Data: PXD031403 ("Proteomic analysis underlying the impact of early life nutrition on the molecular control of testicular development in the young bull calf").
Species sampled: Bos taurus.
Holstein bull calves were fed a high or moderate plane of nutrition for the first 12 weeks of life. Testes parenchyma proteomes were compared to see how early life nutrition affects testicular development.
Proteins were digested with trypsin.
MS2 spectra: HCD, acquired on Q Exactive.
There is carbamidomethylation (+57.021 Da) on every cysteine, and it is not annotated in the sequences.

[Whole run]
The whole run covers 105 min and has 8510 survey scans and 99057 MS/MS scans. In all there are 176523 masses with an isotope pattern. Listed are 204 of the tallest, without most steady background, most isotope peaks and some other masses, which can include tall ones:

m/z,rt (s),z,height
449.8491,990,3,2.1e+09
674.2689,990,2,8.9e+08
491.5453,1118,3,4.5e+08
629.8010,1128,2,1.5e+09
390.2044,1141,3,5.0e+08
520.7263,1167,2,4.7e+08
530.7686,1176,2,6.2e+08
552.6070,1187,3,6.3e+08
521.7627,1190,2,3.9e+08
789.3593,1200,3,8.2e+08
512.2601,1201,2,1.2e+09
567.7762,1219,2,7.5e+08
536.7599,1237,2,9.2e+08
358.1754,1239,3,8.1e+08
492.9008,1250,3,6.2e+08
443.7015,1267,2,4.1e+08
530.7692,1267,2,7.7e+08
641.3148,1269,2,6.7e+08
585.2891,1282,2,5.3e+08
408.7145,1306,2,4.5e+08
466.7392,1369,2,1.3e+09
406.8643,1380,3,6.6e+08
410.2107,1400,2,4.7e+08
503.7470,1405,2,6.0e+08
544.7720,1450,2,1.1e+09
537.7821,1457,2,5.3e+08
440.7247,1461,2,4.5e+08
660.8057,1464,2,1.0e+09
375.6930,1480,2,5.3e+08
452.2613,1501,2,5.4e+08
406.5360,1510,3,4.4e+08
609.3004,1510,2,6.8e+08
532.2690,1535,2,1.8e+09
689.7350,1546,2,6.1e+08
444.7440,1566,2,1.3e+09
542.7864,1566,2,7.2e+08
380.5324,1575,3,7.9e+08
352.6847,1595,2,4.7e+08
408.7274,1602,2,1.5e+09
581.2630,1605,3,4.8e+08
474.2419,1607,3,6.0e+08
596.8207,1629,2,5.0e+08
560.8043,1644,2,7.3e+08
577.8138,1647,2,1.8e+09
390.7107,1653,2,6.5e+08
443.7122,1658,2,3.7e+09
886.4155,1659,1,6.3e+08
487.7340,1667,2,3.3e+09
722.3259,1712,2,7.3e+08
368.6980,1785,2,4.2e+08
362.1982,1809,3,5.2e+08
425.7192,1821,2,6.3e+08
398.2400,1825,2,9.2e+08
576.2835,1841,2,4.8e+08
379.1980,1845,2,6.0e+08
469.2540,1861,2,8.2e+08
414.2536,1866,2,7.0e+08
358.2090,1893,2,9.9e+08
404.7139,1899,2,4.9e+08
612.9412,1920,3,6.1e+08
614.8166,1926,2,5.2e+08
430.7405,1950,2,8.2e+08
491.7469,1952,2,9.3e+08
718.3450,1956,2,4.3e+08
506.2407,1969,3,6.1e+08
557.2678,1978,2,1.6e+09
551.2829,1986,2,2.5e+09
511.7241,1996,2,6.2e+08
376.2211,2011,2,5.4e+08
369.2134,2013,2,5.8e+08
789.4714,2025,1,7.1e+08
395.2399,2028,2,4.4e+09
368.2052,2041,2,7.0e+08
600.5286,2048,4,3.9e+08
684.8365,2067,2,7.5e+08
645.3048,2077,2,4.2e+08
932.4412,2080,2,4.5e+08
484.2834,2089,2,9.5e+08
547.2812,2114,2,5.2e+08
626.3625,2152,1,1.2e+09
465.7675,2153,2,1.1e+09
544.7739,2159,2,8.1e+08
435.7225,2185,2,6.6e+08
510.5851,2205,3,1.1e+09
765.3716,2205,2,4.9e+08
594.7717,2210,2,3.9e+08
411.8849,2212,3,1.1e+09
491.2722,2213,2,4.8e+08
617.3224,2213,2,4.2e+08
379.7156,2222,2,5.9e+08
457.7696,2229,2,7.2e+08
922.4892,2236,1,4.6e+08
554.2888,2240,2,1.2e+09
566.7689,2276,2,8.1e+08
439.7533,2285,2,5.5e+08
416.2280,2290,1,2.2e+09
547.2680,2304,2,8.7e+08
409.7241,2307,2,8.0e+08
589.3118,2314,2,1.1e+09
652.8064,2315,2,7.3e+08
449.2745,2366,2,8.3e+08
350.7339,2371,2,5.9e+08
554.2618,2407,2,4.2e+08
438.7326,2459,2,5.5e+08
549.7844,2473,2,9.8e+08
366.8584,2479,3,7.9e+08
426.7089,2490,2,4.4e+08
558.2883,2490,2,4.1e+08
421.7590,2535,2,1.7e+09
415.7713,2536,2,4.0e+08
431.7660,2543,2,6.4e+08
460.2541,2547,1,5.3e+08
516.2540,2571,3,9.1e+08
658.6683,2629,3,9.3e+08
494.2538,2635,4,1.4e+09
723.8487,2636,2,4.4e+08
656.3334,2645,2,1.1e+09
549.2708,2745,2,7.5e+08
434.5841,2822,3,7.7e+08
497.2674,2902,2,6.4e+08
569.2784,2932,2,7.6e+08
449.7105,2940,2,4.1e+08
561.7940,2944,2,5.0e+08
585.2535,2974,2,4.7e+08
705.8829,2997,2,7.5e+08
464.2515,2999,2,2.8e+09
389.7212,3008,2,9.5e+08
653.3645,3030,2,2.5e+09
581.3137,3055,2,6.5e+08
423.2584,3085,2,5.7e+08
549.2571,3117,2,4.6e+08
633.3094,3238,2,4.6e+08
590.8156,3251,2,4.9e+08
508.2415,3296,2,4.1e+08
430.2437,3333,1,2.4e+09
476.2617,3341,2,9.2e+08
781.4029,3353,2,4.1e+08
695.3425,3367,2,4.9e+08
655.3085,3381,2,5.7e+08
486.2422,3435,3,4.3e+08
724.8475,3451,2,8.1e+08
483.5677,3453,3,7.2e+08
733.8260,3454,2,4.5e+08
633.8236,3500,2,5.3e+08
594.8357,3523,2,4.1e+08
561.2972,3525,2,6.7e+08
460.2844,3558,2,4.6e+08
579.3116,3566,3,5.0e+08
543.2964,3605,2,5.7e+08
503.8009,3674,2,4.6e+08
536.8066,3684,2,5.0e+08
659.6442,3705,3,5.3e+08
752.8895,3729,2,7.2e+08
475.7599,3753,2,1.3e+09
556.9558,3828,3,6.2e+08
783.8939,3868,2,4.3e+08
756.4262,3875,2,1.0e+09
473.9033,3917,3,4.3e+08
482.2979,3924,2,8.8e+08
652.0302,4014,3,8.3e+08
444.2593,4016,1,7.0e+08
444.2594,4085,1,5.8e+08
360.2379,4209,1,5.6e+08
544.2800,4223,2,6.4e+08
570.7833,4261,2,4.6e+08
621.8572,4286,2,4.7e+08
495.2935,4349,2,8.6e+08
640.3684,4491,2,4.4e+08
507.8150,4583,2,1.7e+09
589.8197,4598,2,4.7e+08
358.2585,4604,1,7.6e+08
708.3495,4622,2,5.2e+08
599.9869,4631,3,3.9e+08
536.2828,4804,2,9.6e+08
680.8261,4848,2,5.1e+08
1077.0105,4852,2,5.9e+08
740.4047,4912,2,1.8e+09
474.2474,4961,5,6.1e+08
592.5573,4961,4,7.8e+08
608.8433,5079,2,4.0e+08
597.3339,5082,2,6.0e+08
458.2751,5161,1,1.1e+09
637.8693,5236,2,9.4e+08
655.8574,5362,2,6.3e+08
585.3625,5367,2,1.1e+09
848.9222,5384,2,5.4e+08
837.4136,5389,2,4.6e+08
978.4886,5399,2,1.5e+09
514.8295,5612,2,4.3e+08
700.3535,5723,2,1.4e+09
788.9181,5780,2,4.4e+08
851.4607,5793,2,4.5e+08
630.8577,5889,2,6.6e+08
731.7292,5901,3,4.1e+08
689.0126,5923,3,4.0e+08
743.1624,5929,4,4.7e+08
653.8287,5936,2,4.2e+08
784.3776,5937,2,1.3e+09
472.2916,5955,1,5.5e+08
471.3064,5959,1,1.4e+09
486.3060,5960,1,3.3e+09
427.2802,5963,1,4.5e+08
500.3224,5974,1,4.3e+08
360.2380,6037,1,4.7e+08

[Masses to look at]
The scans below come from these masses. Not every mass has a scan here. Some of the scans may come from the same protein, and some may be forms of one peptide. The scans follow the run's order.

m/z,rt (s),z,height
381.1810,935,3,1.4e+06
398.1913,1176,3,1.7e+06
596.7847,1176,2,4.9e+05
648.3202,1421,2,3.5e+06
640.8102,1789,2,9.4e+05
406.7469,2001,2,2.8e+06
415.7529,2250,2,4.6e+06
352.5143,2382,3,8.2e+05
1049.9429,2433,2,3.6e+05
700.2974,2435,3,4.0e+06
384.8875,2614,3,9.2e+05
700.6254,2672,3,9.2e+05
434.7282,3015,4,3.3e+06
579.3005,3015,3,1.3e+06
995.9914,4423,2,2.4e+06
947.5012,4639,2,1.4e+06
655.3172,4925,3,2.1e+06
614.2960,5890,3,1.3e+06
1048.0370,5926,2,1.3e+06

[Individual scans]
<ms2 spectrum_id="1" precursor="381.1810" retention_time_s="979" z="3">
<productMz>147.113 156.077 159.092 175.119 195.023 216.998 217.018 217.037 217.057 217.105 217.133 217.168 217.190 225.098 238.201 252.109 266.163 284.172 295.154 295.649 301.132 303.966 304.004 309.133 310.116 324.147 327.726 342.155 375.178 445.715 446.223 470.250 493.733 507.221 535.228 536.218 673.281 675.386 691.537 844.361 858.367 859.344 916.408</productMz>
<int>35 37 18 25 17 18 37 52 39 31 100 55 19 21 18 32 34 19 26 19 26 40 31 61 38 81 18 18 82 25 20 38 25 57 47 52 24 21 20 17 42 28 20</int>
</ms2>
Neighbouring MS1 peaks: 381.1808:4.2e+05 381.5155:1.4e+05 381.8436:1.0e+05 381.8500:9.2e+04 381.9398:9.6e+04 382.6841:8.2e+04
Call: HNGPEHWHK
Reliability: high, 99%
Peak identities:
147.113 y1
284.172 y2
470.250 y3
445.715 y7++
252.109 b2
309.133 b3
535.228 b5
858.367 b7
266.163 y2-H2O
295.649 y4-NH3++
493.733 y8-H2O++
375.178 prec-H2O+++
159.092 Imm-W

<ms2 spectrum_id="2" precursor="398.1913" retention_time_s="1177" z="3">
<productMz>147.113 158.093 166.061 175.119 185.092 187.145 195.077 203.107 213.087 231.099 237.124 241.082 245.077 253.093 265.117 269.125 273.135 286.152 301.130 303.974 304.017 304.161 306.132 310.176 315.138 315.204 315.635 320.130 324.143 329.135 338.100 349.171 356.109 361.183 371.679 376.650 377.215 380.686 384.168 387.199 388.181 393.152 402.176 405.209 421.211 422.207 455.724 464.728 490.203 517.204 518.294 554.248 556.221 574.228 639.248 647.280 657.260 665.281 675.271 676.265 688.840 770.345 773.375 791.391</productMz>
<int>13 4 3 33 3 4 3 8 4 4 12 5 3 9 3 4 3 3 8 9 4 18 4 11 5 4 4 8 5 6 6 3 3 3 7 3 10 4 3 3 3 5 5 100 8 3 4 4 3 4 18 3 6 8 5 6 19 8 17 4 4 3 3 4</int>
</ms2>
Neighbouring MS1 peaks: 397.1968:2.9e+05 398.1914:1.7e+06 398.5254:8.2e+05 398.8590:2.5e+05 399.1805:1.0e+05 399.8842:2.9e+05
Call: TYHDGTITER
Reliability: high, 99%
Peak identities:
175.119 y1
304.161 y2
405.209 y3
203.107 y3++
518.294 y4
310.176 y5++
791.391 y7
464.728 y8++
265.117 b2
402.176 b3
517.204 b4
574.228 b5
675.271 b6
158.093 y1-NH3
286.152 y2-H2O
387.199 y3-H2O
388.181 y3-NH3
773.375 y7-H2O
455.724 y8-H2O++
384.168 b3-H2O
556.221 b5-H2O
657.260 b6-H2O
329.135 b6-H2O++
770.345 b7-H2O
237.124 a2
647.280 a6
213.087 int. TE-H2O
231.099 int. TE
253.093 int. HD
273.135 int. YH-CO
301.130 int. YH

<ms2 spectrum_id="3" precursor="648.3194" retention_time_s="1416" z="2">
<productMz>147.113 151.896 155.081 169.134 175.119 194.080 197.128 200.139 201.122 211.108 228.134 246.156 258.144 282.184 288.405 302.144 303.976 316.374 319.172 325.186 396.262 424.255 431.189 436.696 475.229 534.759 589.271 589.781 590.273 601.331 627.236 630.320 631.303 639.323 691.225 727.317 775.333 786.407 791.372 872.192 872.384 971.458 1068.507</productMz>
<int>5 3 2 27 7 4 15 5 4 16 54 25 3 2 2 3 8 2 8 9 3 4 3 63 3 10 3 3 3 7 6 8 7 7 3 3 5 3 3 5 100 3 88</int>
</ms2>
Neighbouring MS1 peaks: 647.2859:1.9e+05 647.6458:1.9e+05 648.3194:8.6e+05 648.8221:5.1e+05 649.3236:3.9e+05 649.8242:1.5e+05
Call: VQPVPGENGGDAR
Reliability: high, 99%
Peak identities:
175.119 y1
246.156 y2
475.229 y5
589.271 y6
775.333 y8
872.384 y9
436.696 y9++
971.458 y10
1068.507 y11
534.759 y11++
228.134 b2
325.186 b3
424.255 b4
589.781 y12-H2O++
590.273 y12-NH3++
211.108 b2-NH3
200.139 a2
396.262 a4
639.323 prec-H2O++
155.081 int. PG
169.134 int. PV-CO
197.128 int. PV

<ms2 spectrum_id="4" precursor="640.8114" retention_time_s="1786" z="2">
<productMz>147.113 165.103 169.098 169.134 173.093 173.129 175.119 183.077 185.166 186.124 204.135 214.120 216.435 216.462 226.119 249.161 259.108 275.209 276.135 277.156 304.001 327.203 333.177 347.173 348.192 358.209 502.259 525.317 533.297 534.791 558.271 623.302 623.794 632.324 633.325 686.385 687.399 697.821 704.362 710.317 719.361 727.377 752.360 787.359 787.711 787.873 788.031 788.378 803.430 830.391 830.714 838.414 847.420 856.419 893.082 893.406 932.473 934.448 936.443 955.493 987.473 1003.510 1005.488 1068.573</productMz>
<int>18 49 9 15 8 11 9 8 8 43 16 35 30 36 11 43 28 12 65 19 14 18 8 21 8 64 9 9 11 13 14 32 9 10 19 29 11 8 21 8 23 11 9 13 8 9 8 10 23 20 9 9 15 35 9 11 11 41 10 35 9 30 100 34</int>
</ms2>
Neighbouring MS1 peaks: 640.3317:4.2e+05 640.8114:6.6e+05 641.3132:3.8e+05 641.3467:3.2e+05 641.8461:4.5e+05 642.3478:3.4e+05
Call: FQASQGESLEGK
Reliability: high, 99%
Peak identities:
147.113 y1
204.135 y2
333.177 y3
533.297 y5
719.361 y7
847.420 y8
934.448 y9
1005.488 y10
276.135 b2
347.173 b3
186.124 y2-H2O
830.391 y8-NH3
987.473 y10-H2O
558.271 y11-H2O++
259.108 b2-NH3
Apparently also in the isolation window: NVLVESEHQVK/2 at m/z 641.34, with b2 214.120, b3 327.203, y6 727.377, y7 856.419, y8 955.493, y9 1068.573

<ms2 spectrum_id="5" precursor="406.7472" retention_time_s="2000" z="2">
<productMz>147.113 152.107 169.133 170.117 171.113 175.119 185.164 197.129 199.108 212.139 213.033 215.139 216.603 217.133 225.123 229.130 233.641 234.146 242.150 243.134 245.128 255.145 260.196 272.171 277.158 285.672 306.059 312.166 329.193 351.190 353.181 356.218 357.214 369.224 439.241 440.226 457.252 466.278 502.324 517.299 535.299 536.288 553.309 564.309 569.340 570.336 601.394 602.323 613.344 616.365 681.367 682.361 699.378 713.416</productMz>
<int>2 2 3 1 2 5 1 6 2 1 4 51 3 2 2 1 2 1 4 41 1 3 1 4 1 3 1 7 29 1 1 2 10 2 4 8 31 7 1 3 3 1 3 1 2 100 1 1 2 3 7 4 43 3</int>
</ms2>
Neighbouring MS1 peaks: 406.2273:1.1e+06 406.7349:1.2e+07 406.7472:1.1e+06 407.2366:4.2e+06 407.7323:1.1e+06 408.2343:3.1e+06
Call: VPVEALGK
Reliability: medium, 75%
Peak identities:
147.113 y1
517.299 y5
616.365 y6
713.416 y7
357.214 y7++
197.129 b2
169.133 a2

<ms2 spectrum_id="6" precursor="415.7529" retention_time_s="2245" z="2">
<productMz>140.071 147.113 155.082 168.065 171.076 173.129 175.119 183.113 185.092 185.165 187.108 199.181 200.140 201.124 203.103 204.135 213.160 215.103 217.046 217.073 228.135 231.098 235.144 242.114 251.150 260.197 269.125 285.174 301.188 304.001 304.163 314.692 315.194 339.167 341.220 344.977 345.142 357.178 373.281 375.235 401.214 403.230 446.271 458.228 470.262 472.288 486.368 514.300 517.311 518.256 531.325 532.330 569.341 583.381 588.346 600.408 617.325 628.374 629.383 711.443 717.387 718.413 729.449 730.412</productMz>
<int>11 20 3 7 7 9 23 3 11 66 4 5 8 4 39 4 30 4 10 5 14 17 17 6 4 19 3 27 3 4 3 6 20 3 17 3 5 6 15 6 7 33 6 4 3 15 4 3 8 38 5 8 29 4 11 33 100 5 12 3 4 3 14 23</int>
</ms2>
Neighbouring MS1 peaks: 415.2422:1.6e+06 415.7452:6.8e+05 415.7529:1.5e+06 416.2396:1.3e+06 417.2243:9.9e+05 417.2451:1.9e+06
Call: TENIIIK
Reliability: high, 99%
Peak identities:
147.113 y1
260.197 y2
373.281 y3
486.368 y4
600.408 y5
729.449 y6
231.098 b2
345.142 b3
458.228 b4
583.381 y5-NH3
711.443 y6-H2O
203.103 a2
339.167 int. ENI-H2O
341.220 int. NII
357.178 int. ENI
470.262 int. ENII

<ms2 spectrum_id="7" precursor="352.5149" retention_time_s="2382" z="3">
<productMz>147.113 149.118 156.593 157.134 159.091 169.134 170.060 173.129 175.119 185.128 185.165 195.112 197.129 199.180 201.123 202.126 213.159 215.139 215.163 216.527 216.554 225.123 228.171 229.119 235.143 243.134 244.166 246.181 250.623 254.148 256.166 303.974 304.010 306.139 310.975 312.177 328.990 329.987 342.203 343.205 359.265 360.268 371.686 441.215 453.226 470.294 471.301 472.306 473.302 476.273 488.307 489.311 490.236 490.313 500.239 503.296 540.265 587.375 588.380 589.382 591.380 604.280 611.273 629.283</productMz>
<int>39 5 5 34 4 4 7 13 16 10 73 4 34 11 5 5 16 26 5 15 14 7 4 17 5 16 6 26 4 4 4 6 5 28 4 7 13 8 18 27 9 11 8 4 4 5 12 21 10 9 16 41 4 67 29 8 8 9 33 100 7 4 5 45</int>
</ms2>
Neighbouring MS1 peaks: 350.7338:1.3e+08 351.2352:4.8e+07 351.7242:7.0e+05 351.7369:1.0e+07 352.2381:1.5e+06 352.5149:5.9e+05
Call: ELAIEGMHR
Reliability: high, 99%
Peak identities:
175.119 y1
312.177 y2
156.593 y2++
500.239 y4
250.623 y4++
629.283 y5
371.686 y6++
243.134 b2
441.215 b8++
611.273 y5-H2O
306.139 y5-H2O++
225.123 b2-H2O
215.139 a2

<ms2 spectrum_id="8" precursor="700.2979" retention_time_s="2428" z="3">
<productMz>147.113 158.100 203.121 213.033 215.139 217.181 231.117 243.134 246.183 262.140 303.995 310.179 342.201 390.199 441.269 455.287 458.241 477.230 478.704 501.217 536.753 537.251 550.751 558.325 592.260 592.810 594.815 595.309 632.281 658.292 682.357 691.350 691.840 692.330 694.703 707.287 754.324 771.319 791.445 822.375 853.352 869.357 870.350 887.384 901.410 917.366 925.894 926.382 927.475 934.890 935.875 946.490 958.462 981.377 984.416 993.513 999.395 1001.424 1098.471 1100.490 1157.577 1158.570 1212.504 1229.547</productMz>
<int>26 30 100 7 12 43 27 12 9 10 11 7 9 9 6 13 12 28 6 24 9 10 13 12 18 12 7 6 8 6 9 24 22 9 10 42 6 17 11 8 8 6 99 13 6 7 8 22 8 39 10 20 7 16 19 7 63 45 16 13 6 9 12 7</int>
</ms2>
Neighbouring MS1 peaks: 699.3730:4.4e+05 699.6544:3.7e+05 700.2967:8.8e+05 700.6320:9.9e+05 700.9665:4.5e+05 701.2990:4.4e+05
Call: MVNNGHSFNVEYDDSQDK
Reliability: high, 99%
Peak identities:
147.113 y1
262.140 y2
390.199 y3
477.230 y4
592.260 y5
707.287 y6
870.350 y7
999.395 y8
1098.471 y9
1212.504 y10
934.890 y16++
984.416 y17++
231.117 b2
887.384 b8
1001.424 b9
501.217 b9++
1100.490 b10
550.751 b10++
1229.547 b11
754.324 b13++
981.377 y8-H2O
925.894 y16-H2O++
926.382 y16-NH3++
203.121 a2

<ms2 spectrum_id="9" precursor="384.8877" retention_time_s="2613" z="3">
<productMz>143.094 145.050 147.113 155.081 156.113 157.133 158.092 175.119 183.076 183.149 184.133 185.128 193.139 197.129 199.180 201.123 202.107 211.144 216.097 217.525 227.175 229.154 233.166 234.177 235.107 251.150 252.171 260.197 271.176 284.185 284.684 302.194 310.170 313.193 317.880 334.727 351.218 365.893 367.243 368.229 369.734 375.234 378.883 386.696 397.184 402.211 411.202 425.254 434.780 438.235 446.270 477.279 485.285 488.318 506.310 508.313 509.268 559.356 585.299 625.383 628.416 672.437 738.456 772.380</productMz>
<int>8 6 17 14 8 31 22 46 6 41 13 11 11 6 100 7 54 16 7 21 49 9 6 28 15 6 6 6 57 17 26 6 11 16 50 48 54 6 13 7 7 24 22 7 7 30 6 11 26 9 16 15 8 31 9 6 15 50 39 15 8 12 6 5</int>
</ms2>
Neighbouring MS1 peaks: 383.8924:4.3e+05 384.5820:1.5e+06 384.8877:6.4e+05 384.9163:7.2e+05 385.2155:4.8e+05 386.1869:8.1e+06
Call: QASQLHISIR
Reliability: high, 99%
Peak identities:
175.119 y1
375.234 y3
488.318 y4
625.383 y5
313.193 y5++
738.456 y6
369.734 y6++
477.279 y8++
158.092 y1-NH3
271.176 y2-NH3
425.254 y7-NH3++
183.076 b2-NH3
397.184 b4-H2O
378.883 prec-H2O+++

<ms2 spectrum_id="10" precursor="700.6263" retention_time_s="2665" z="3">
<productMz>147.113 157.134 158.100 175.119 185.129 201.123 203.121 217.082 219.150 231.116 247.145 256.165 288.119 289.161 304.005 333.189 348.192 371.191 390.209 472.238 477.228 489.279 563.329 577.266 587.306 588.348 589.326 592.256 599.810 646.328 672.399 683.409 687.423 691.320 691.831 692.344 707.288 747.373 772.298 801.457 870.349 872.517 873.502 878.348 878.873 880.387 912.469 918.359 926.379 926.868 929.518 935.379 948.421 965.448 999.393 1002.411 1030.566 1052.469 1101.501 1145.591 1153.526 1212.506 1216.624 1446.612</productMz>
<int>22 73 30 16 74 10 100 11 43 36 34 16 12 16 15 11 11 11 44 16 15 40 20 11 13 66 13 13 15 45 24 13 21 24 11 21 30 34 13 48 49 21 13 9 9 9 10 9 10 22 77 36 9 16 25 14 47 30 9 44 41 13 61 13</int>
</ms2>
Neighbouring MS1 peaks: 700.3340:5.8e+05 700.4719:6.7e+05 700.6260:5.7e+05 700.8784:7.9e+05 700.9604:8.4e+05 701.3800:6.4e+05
Compared with scan 8, this peptide measures about 0.99 Da heavier. Shared peaks include that scan's b2, y1, y4, y5, y6, y7, y8 and y10. Moved by the same mass, divided by the ion's charge: scan 8's b9 to 1002.411, y16++ to 935.379.
Call: MVNN[Deamidated]GHSFNVEYDDSQDK
Reliability: fairly high, 85%
Runners-up: MVN[Deamidated]NGHSFNVEYDDSQDK (very low, 10%)
Peak identities for the first candidate:
147.113 y1
477.228 y4
592.256 y5
707.288 y6
870.349 y7
999.393 y8
1212.506 y10
1446.612 y12
878.348 y15++
935.379 y16++
231.116 b2
1002.411 b9
288.119 y5-NH3++
926.379 y16-H2O++
926.868 y16-NH3++
203.121 a2

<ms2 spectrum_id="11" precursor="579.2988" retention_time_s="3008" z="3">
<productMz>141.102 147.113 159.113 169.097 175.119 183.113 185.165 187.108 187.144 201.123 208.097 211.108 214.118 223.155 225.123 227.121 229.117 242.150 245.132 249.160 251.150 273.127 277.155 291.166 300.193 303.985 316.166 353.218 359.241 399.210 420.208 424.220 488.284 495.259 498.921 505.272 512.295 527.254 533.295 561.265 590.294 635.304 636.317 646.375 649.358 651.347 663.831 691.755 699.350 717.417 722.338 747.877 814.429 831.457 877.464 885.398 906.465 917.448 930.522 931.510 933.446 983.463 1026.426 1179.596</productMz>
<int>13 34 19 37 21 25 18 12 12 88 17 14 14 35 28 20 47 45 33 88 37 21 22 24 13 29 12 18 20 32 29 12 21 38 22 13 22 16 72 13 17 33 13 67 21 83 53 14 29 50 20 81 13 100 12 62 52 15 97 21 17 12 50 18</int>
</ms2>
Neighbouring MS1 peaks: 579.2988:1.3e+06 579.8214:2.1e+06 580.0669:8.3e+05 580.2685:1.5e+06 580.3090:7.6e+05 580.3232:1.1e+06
Call: LQPAFSSQDLHIHSR
Reliability: high, 99%
Peak identities:
175.119 y1
399.210 y3
512.295 y4
649.358 y5
877.464 y7
1179.596 y10
590.294 y10++
663.831 y11++
699.350 y12++
747.877 y13++
498.921 y13+++
242.150 b2
225.123 b2-NH3
316.166 int. PAF
Apparently also in the isolation window: EVVNAIIESGK/2 at m/z 579.82, with y1 147.113, b2 229.117, y3 291.166, y4 420.208, y5 533.295, y6 646.375, y7 717.417, y8 831.457, y9 930.522

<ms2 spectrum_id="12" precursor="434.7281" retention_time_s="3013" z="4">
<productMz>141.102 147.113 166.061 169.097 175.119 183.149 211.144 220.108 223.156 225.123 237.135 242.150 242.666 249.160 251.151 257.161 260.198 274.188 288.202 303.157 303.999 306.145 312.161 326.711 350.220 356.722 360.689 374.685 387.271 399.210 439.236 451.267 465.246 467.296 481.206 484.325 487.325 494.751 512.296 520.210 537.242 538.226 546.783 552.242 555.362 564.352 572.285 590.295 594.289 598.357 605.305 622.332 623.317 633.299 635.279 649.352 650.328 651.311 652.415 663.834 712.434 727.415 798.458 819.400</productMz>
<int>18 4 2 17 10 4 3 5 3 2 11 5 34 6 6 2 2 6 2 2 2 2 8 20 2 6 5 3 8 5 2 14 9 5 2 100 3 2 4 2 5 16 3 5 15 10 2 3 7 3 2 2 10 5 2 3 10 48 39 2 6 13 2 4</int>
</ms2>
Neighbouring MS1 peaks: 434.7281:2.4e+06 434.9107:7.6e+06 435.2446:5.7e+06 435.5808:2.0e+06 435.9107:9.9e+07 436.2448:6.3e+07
Same neutral mass as scan 11, in a different charge state and at about the same time. The peaks in common include that scan's b2, y1, y3, y4, y5, y10++ and y11++.
Call: LQPAFSSQDLHIHSR
Reliability: fairly high, 90%
Peak identities:
175.119 y1
399.210 y3
512.296 y4
649.352 y5
439.236 y7++
546.783 y9++
590.295 y10++
663.834 y11++
242.150 b2
494.751 y8-NH3++
225.123 b2-NH3
Apparently also in the isolation window: VHNEGLPAPIVR/3 at m/z 434.58, with b2 237.135, y2 274.188, y3 387.271, y4 484.325, b5 537.242, y5 555.362, b6 650.328, y6 652.415

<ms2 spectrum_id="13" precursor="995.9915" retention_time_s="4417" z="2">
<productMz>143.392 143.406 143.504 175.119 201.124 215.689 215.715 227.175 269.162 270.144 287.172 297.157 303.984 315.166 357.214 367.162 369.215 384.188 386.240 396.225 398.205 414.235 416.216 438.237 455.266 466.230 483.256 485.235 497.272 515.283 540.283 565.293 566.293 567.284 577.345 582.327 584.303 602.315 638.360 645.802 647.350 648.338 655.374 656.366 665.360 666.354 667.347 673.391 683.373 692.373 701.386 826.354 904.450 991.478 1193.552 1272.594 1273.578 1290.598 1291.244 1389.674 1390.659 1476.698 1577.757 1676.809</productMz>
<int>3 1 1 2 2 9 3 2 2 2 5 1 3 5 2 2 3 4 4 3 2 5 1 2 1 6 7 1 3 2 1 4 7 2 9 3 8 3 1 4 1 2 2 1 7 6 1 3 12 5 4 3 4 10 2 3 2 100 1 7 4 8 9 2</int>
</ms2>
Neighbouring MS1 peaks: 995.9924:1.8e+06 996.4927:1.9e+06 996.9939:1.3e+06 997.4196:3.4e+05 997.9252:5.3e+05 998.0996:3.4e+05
Call: GTGVVTSVPSDSPDDFAALR
Reliability: high, 99%
Peak identities:
175.119 y1
577.345 y5
692.373 y6
904.450 y8
991.478 y9
1193.552 y11
1290.598 y12
645.802 y12++
1389.674 y13
1476.698 y14
1577.757 y15
1676.809 y16
315.166 b4
414.235 b5
515.283 b6
602.315 b7
701.386 b8
1272.594 y12-H2O
1273.578 y12-NH3
297.157 b4-H2O
396.225 b5-H2O
497.272 b6-H2O
584.303 b7-H2O
683.373 b8-H2O
287.172 a4
386.240 a5
673.391 a8
201.124 int. VT
357.214 int. TGVV

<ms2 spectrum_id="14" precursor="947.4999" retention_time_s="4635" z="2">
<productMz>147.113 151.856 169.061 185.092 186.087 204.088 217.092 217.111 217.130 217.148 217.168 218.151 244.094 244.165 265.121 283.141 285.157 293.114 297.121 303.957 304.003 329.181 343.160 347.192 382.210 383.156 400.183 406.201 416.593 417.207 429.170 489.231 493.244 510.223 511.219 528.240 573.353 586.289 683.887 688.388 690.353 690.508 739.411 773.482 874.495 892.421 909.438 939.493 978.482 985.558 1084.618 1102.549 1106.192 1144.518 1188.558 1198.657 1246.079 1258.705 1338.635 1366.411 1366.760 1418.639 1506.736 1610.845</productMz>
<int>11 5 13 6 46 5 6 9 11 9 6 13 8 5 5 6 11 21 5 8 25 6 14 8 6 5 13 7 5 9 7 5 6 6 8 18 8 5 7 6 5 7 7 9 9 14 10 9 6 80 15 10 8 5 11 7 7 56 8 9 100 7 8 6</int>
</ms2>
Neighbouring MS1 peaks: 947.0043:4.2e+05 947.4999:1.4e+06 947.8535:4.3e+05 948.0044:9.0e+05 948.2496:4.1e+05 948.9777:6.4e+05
Call: GQVDQPANVPDSILLEAK
Reliability: high, 99%
Peak identities:
147.113 y1
218.151 y2
347.192 y3
573.353 y5
773.482 y7
985.558 y9
1084.618 y10
1198.657 y11
1366.760 y13
683.887 y13++
186.087 b2
285.157 b3
400.183 b4
528.240 b5
909.438 b9
329.181 y3-H2O
739.411 y14-NH3++
169.061 b2-NH3
383.156 b4-NH3
510.223 b5-H2O
511.219 b5-NH3
892.421 b9-NH3
244.094 int. DQ
283.141 int. PAN
343.160 int. QVD
382.210 int. PANV

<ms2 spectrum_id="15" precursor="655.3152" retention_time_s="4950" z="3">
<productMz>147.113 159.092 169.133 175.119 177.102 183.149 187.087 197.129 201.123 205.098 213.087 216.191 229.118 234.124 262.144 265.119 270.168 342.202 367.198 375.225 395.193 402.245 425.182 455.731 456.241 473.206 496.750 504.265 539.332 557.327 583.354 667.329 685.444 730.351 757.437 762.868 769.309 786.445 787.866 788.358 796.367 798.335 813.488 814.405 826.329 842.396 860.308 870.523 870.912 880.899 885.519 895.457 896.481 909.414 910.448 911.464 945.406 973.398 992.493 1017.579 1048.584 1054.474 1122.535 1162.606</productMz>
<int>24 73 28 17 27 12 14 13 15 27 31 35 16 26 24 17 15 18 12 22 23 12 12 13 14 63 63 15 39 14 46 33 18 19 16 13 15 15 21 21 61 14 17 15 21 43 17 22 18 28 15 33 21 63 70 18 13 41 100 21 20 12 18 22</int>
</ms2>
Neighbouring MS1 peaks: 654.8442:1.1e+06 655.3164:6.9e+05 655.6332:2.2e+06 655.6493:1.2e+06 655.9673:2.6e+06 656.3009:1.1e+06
Call: SREPWWPDPDDPLTPR
Reliability: fairly high, 90%
Peak identities:
175.119 y1
583.354 y5
910.448 y8
455.731 y8++
1122.535 y10
842.396 b6
1054.474 b8
796.367 b13++
787.866 y13-NH3++
159.092 Imm-W

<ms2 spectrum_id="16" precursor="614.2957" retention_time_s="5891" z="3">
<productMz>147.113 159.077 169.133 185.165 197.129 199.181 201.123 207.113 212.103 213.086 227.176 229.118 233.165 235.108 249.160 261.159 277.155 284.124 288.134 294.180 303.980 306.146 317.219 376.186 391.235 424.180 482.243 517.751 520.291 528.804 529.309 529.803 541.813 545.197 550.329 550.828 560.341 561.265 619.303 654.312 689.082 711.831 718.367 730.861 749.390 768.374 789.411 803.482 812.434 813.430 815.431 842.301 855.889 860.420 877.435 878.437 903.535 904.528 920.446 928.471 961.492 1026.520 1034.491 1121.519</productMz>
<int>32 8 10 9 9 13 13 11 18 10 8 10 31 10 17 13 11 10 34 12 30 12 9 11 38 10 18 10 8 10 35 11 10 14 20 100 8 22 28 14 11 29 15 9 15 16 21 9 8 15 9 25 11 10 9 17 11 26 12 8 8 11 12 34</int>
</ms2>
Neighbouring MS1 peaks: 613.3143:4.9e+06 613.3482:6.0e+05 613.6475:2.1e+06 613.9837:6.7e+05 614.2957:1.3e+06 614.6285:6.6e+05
Call: ASFLDSVSNMAVHGMFK
Reliability: high, 99%
Peak identities:
147.113 y1
294.180 y2
482.243 y4
619.303 y5
718.367 y6
789.411 y7
920.446 y8
1034.491 y9
517.751 y9++
1121.519 y10
561.265 y10++
654.312 y12++
711.831 y13++
768.374 y14++
159.077 b2
306.146 b3
277.155 y2-NH3
288.134 b3-H2O
376.186 int. FLD

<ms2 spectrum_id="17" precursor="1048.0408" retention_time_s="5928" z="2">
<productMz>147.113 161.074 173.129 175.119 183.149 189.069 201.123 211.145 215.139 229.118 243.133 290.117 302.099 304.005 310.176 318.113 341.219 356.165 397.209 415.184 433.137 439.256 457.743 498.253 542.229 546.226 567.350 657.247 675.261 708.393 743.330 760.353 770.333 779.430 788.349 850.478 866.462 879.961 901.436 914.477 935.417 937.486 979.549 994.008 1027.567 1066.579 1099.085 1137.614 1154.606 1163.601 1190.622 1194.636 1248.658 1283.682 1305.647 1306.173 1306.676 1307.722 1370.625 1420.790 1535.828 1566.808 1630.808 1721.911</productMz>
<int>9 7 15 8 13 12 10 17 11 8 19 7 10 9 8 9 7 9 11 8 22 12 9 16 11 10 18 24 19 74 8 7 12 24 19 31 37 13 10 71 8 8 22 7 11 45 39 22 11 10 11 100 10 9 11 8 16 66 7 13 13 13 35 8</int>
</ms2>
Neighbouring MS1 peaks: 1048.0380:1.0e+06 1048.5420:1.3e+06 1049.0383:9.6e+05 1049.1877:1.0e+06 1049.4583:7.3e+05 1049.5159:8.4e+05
Call: ELMGEDILGASLSAPLTSYK
Reliability: high, 99%
Peak identities:
147.113 y1
310.176 y2
397.209 y3
498.253 y4
708.393 y6
779.430 y7
866.462 y8
979.549 y9
1066.579 y10
1137.614 y11
1194.636 y12
1307.722 y13
1535.828 y15
243.133 b2
675.261 b6
788.349 b7
901.436 b8
356.165 b3-H2O
542.229 b5-H2O
770.333 b7-H2O
215.139 a2
760.353 a7
161.074 int. MG-CO
173.129 int. SL-CO
183.149 int. PL-CO
189.069 int. MG
201.123 int. SL
211.145 int. PL
229.118 int. DI
302.099 int. GED
318.113 int. MGE
415.184 int. GEDI
433.137 int. MGED

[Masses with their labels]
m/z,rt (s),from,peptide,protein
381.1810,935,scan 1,HNGPEHWHK,CA2
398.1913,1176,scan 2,TYHDGTITER,CFD
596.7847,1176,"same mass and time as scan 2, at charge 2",TYHDGTITER,CFD
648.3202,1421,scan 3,VQPVPGENGGDAR,OSBP
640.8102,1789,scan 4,FQASQGESLEGK,POGZ
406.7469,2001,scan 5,VPVEALGK (uncertain),"APLF, if the peptide is right"
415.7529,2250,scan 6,TENIIIK,LARS1
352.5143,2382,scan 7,ELAIEGMHR,LARS1
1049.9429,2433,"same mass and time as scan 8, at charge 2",MVNNGHSFNVEYDDSQDK,CA2
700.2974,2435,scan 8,MVNNGHSFNVEYDDSQDK,CA2
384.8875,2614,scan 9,QASQLHISIR,ADGRG1
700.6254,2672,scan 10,MVNN[Deamidated]GHSFNVEYDDSQDK (site uncertain),CA2
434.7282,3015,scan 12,LQPAFSSQDLHIHSR,ADGRG1
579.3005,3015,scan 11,LQPAFSSQDLHIHSR,ADGRG1
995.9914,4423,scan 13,GTGVVTSVPSDSPDDFAALR,LARS1
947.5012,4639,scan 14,GQVDQPANVPDSILLEAK,POGZ
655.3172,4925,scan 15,SREPWWPDPDDPLTPR,GADD45GIP1
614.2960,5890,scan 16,ASFLDSVSNMAVHGMFK,CD109
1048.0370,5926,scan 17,ELMGEDILGASLSAPLTSYK,LARS1

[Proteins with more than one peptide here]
- Scans 1, 8 and 10: 2 peptides of Carbonic anhydrase 2 (CA2, P00921). These scans cover residues 10-18 and 59-76 of its 260 residues.
- Scans 4 and 14: 2 peptides of Pogo transposable element derived with ZNF domain (POGZ, E1BPS7). These scans cover residues 1026-1037 and 1194-1211 of its 1429 residues.
- Scans 6, 7, 13 and 17: 4 peptides of Leucine--tRNA ligase, cytoplasmic (LARS1, A0A3S5ZPT9). These scans cover residues 131-137, 351-370, 385-404 and 837-845 of its 1176 residues.
- Scans 9, 11 and 12: 2 peptides of Adhesion G-protein coupled receptor G1 (ADGRG1, A0AAA9T2G8). These scans cover residues 226-235 and 416-430 of its 863 residues.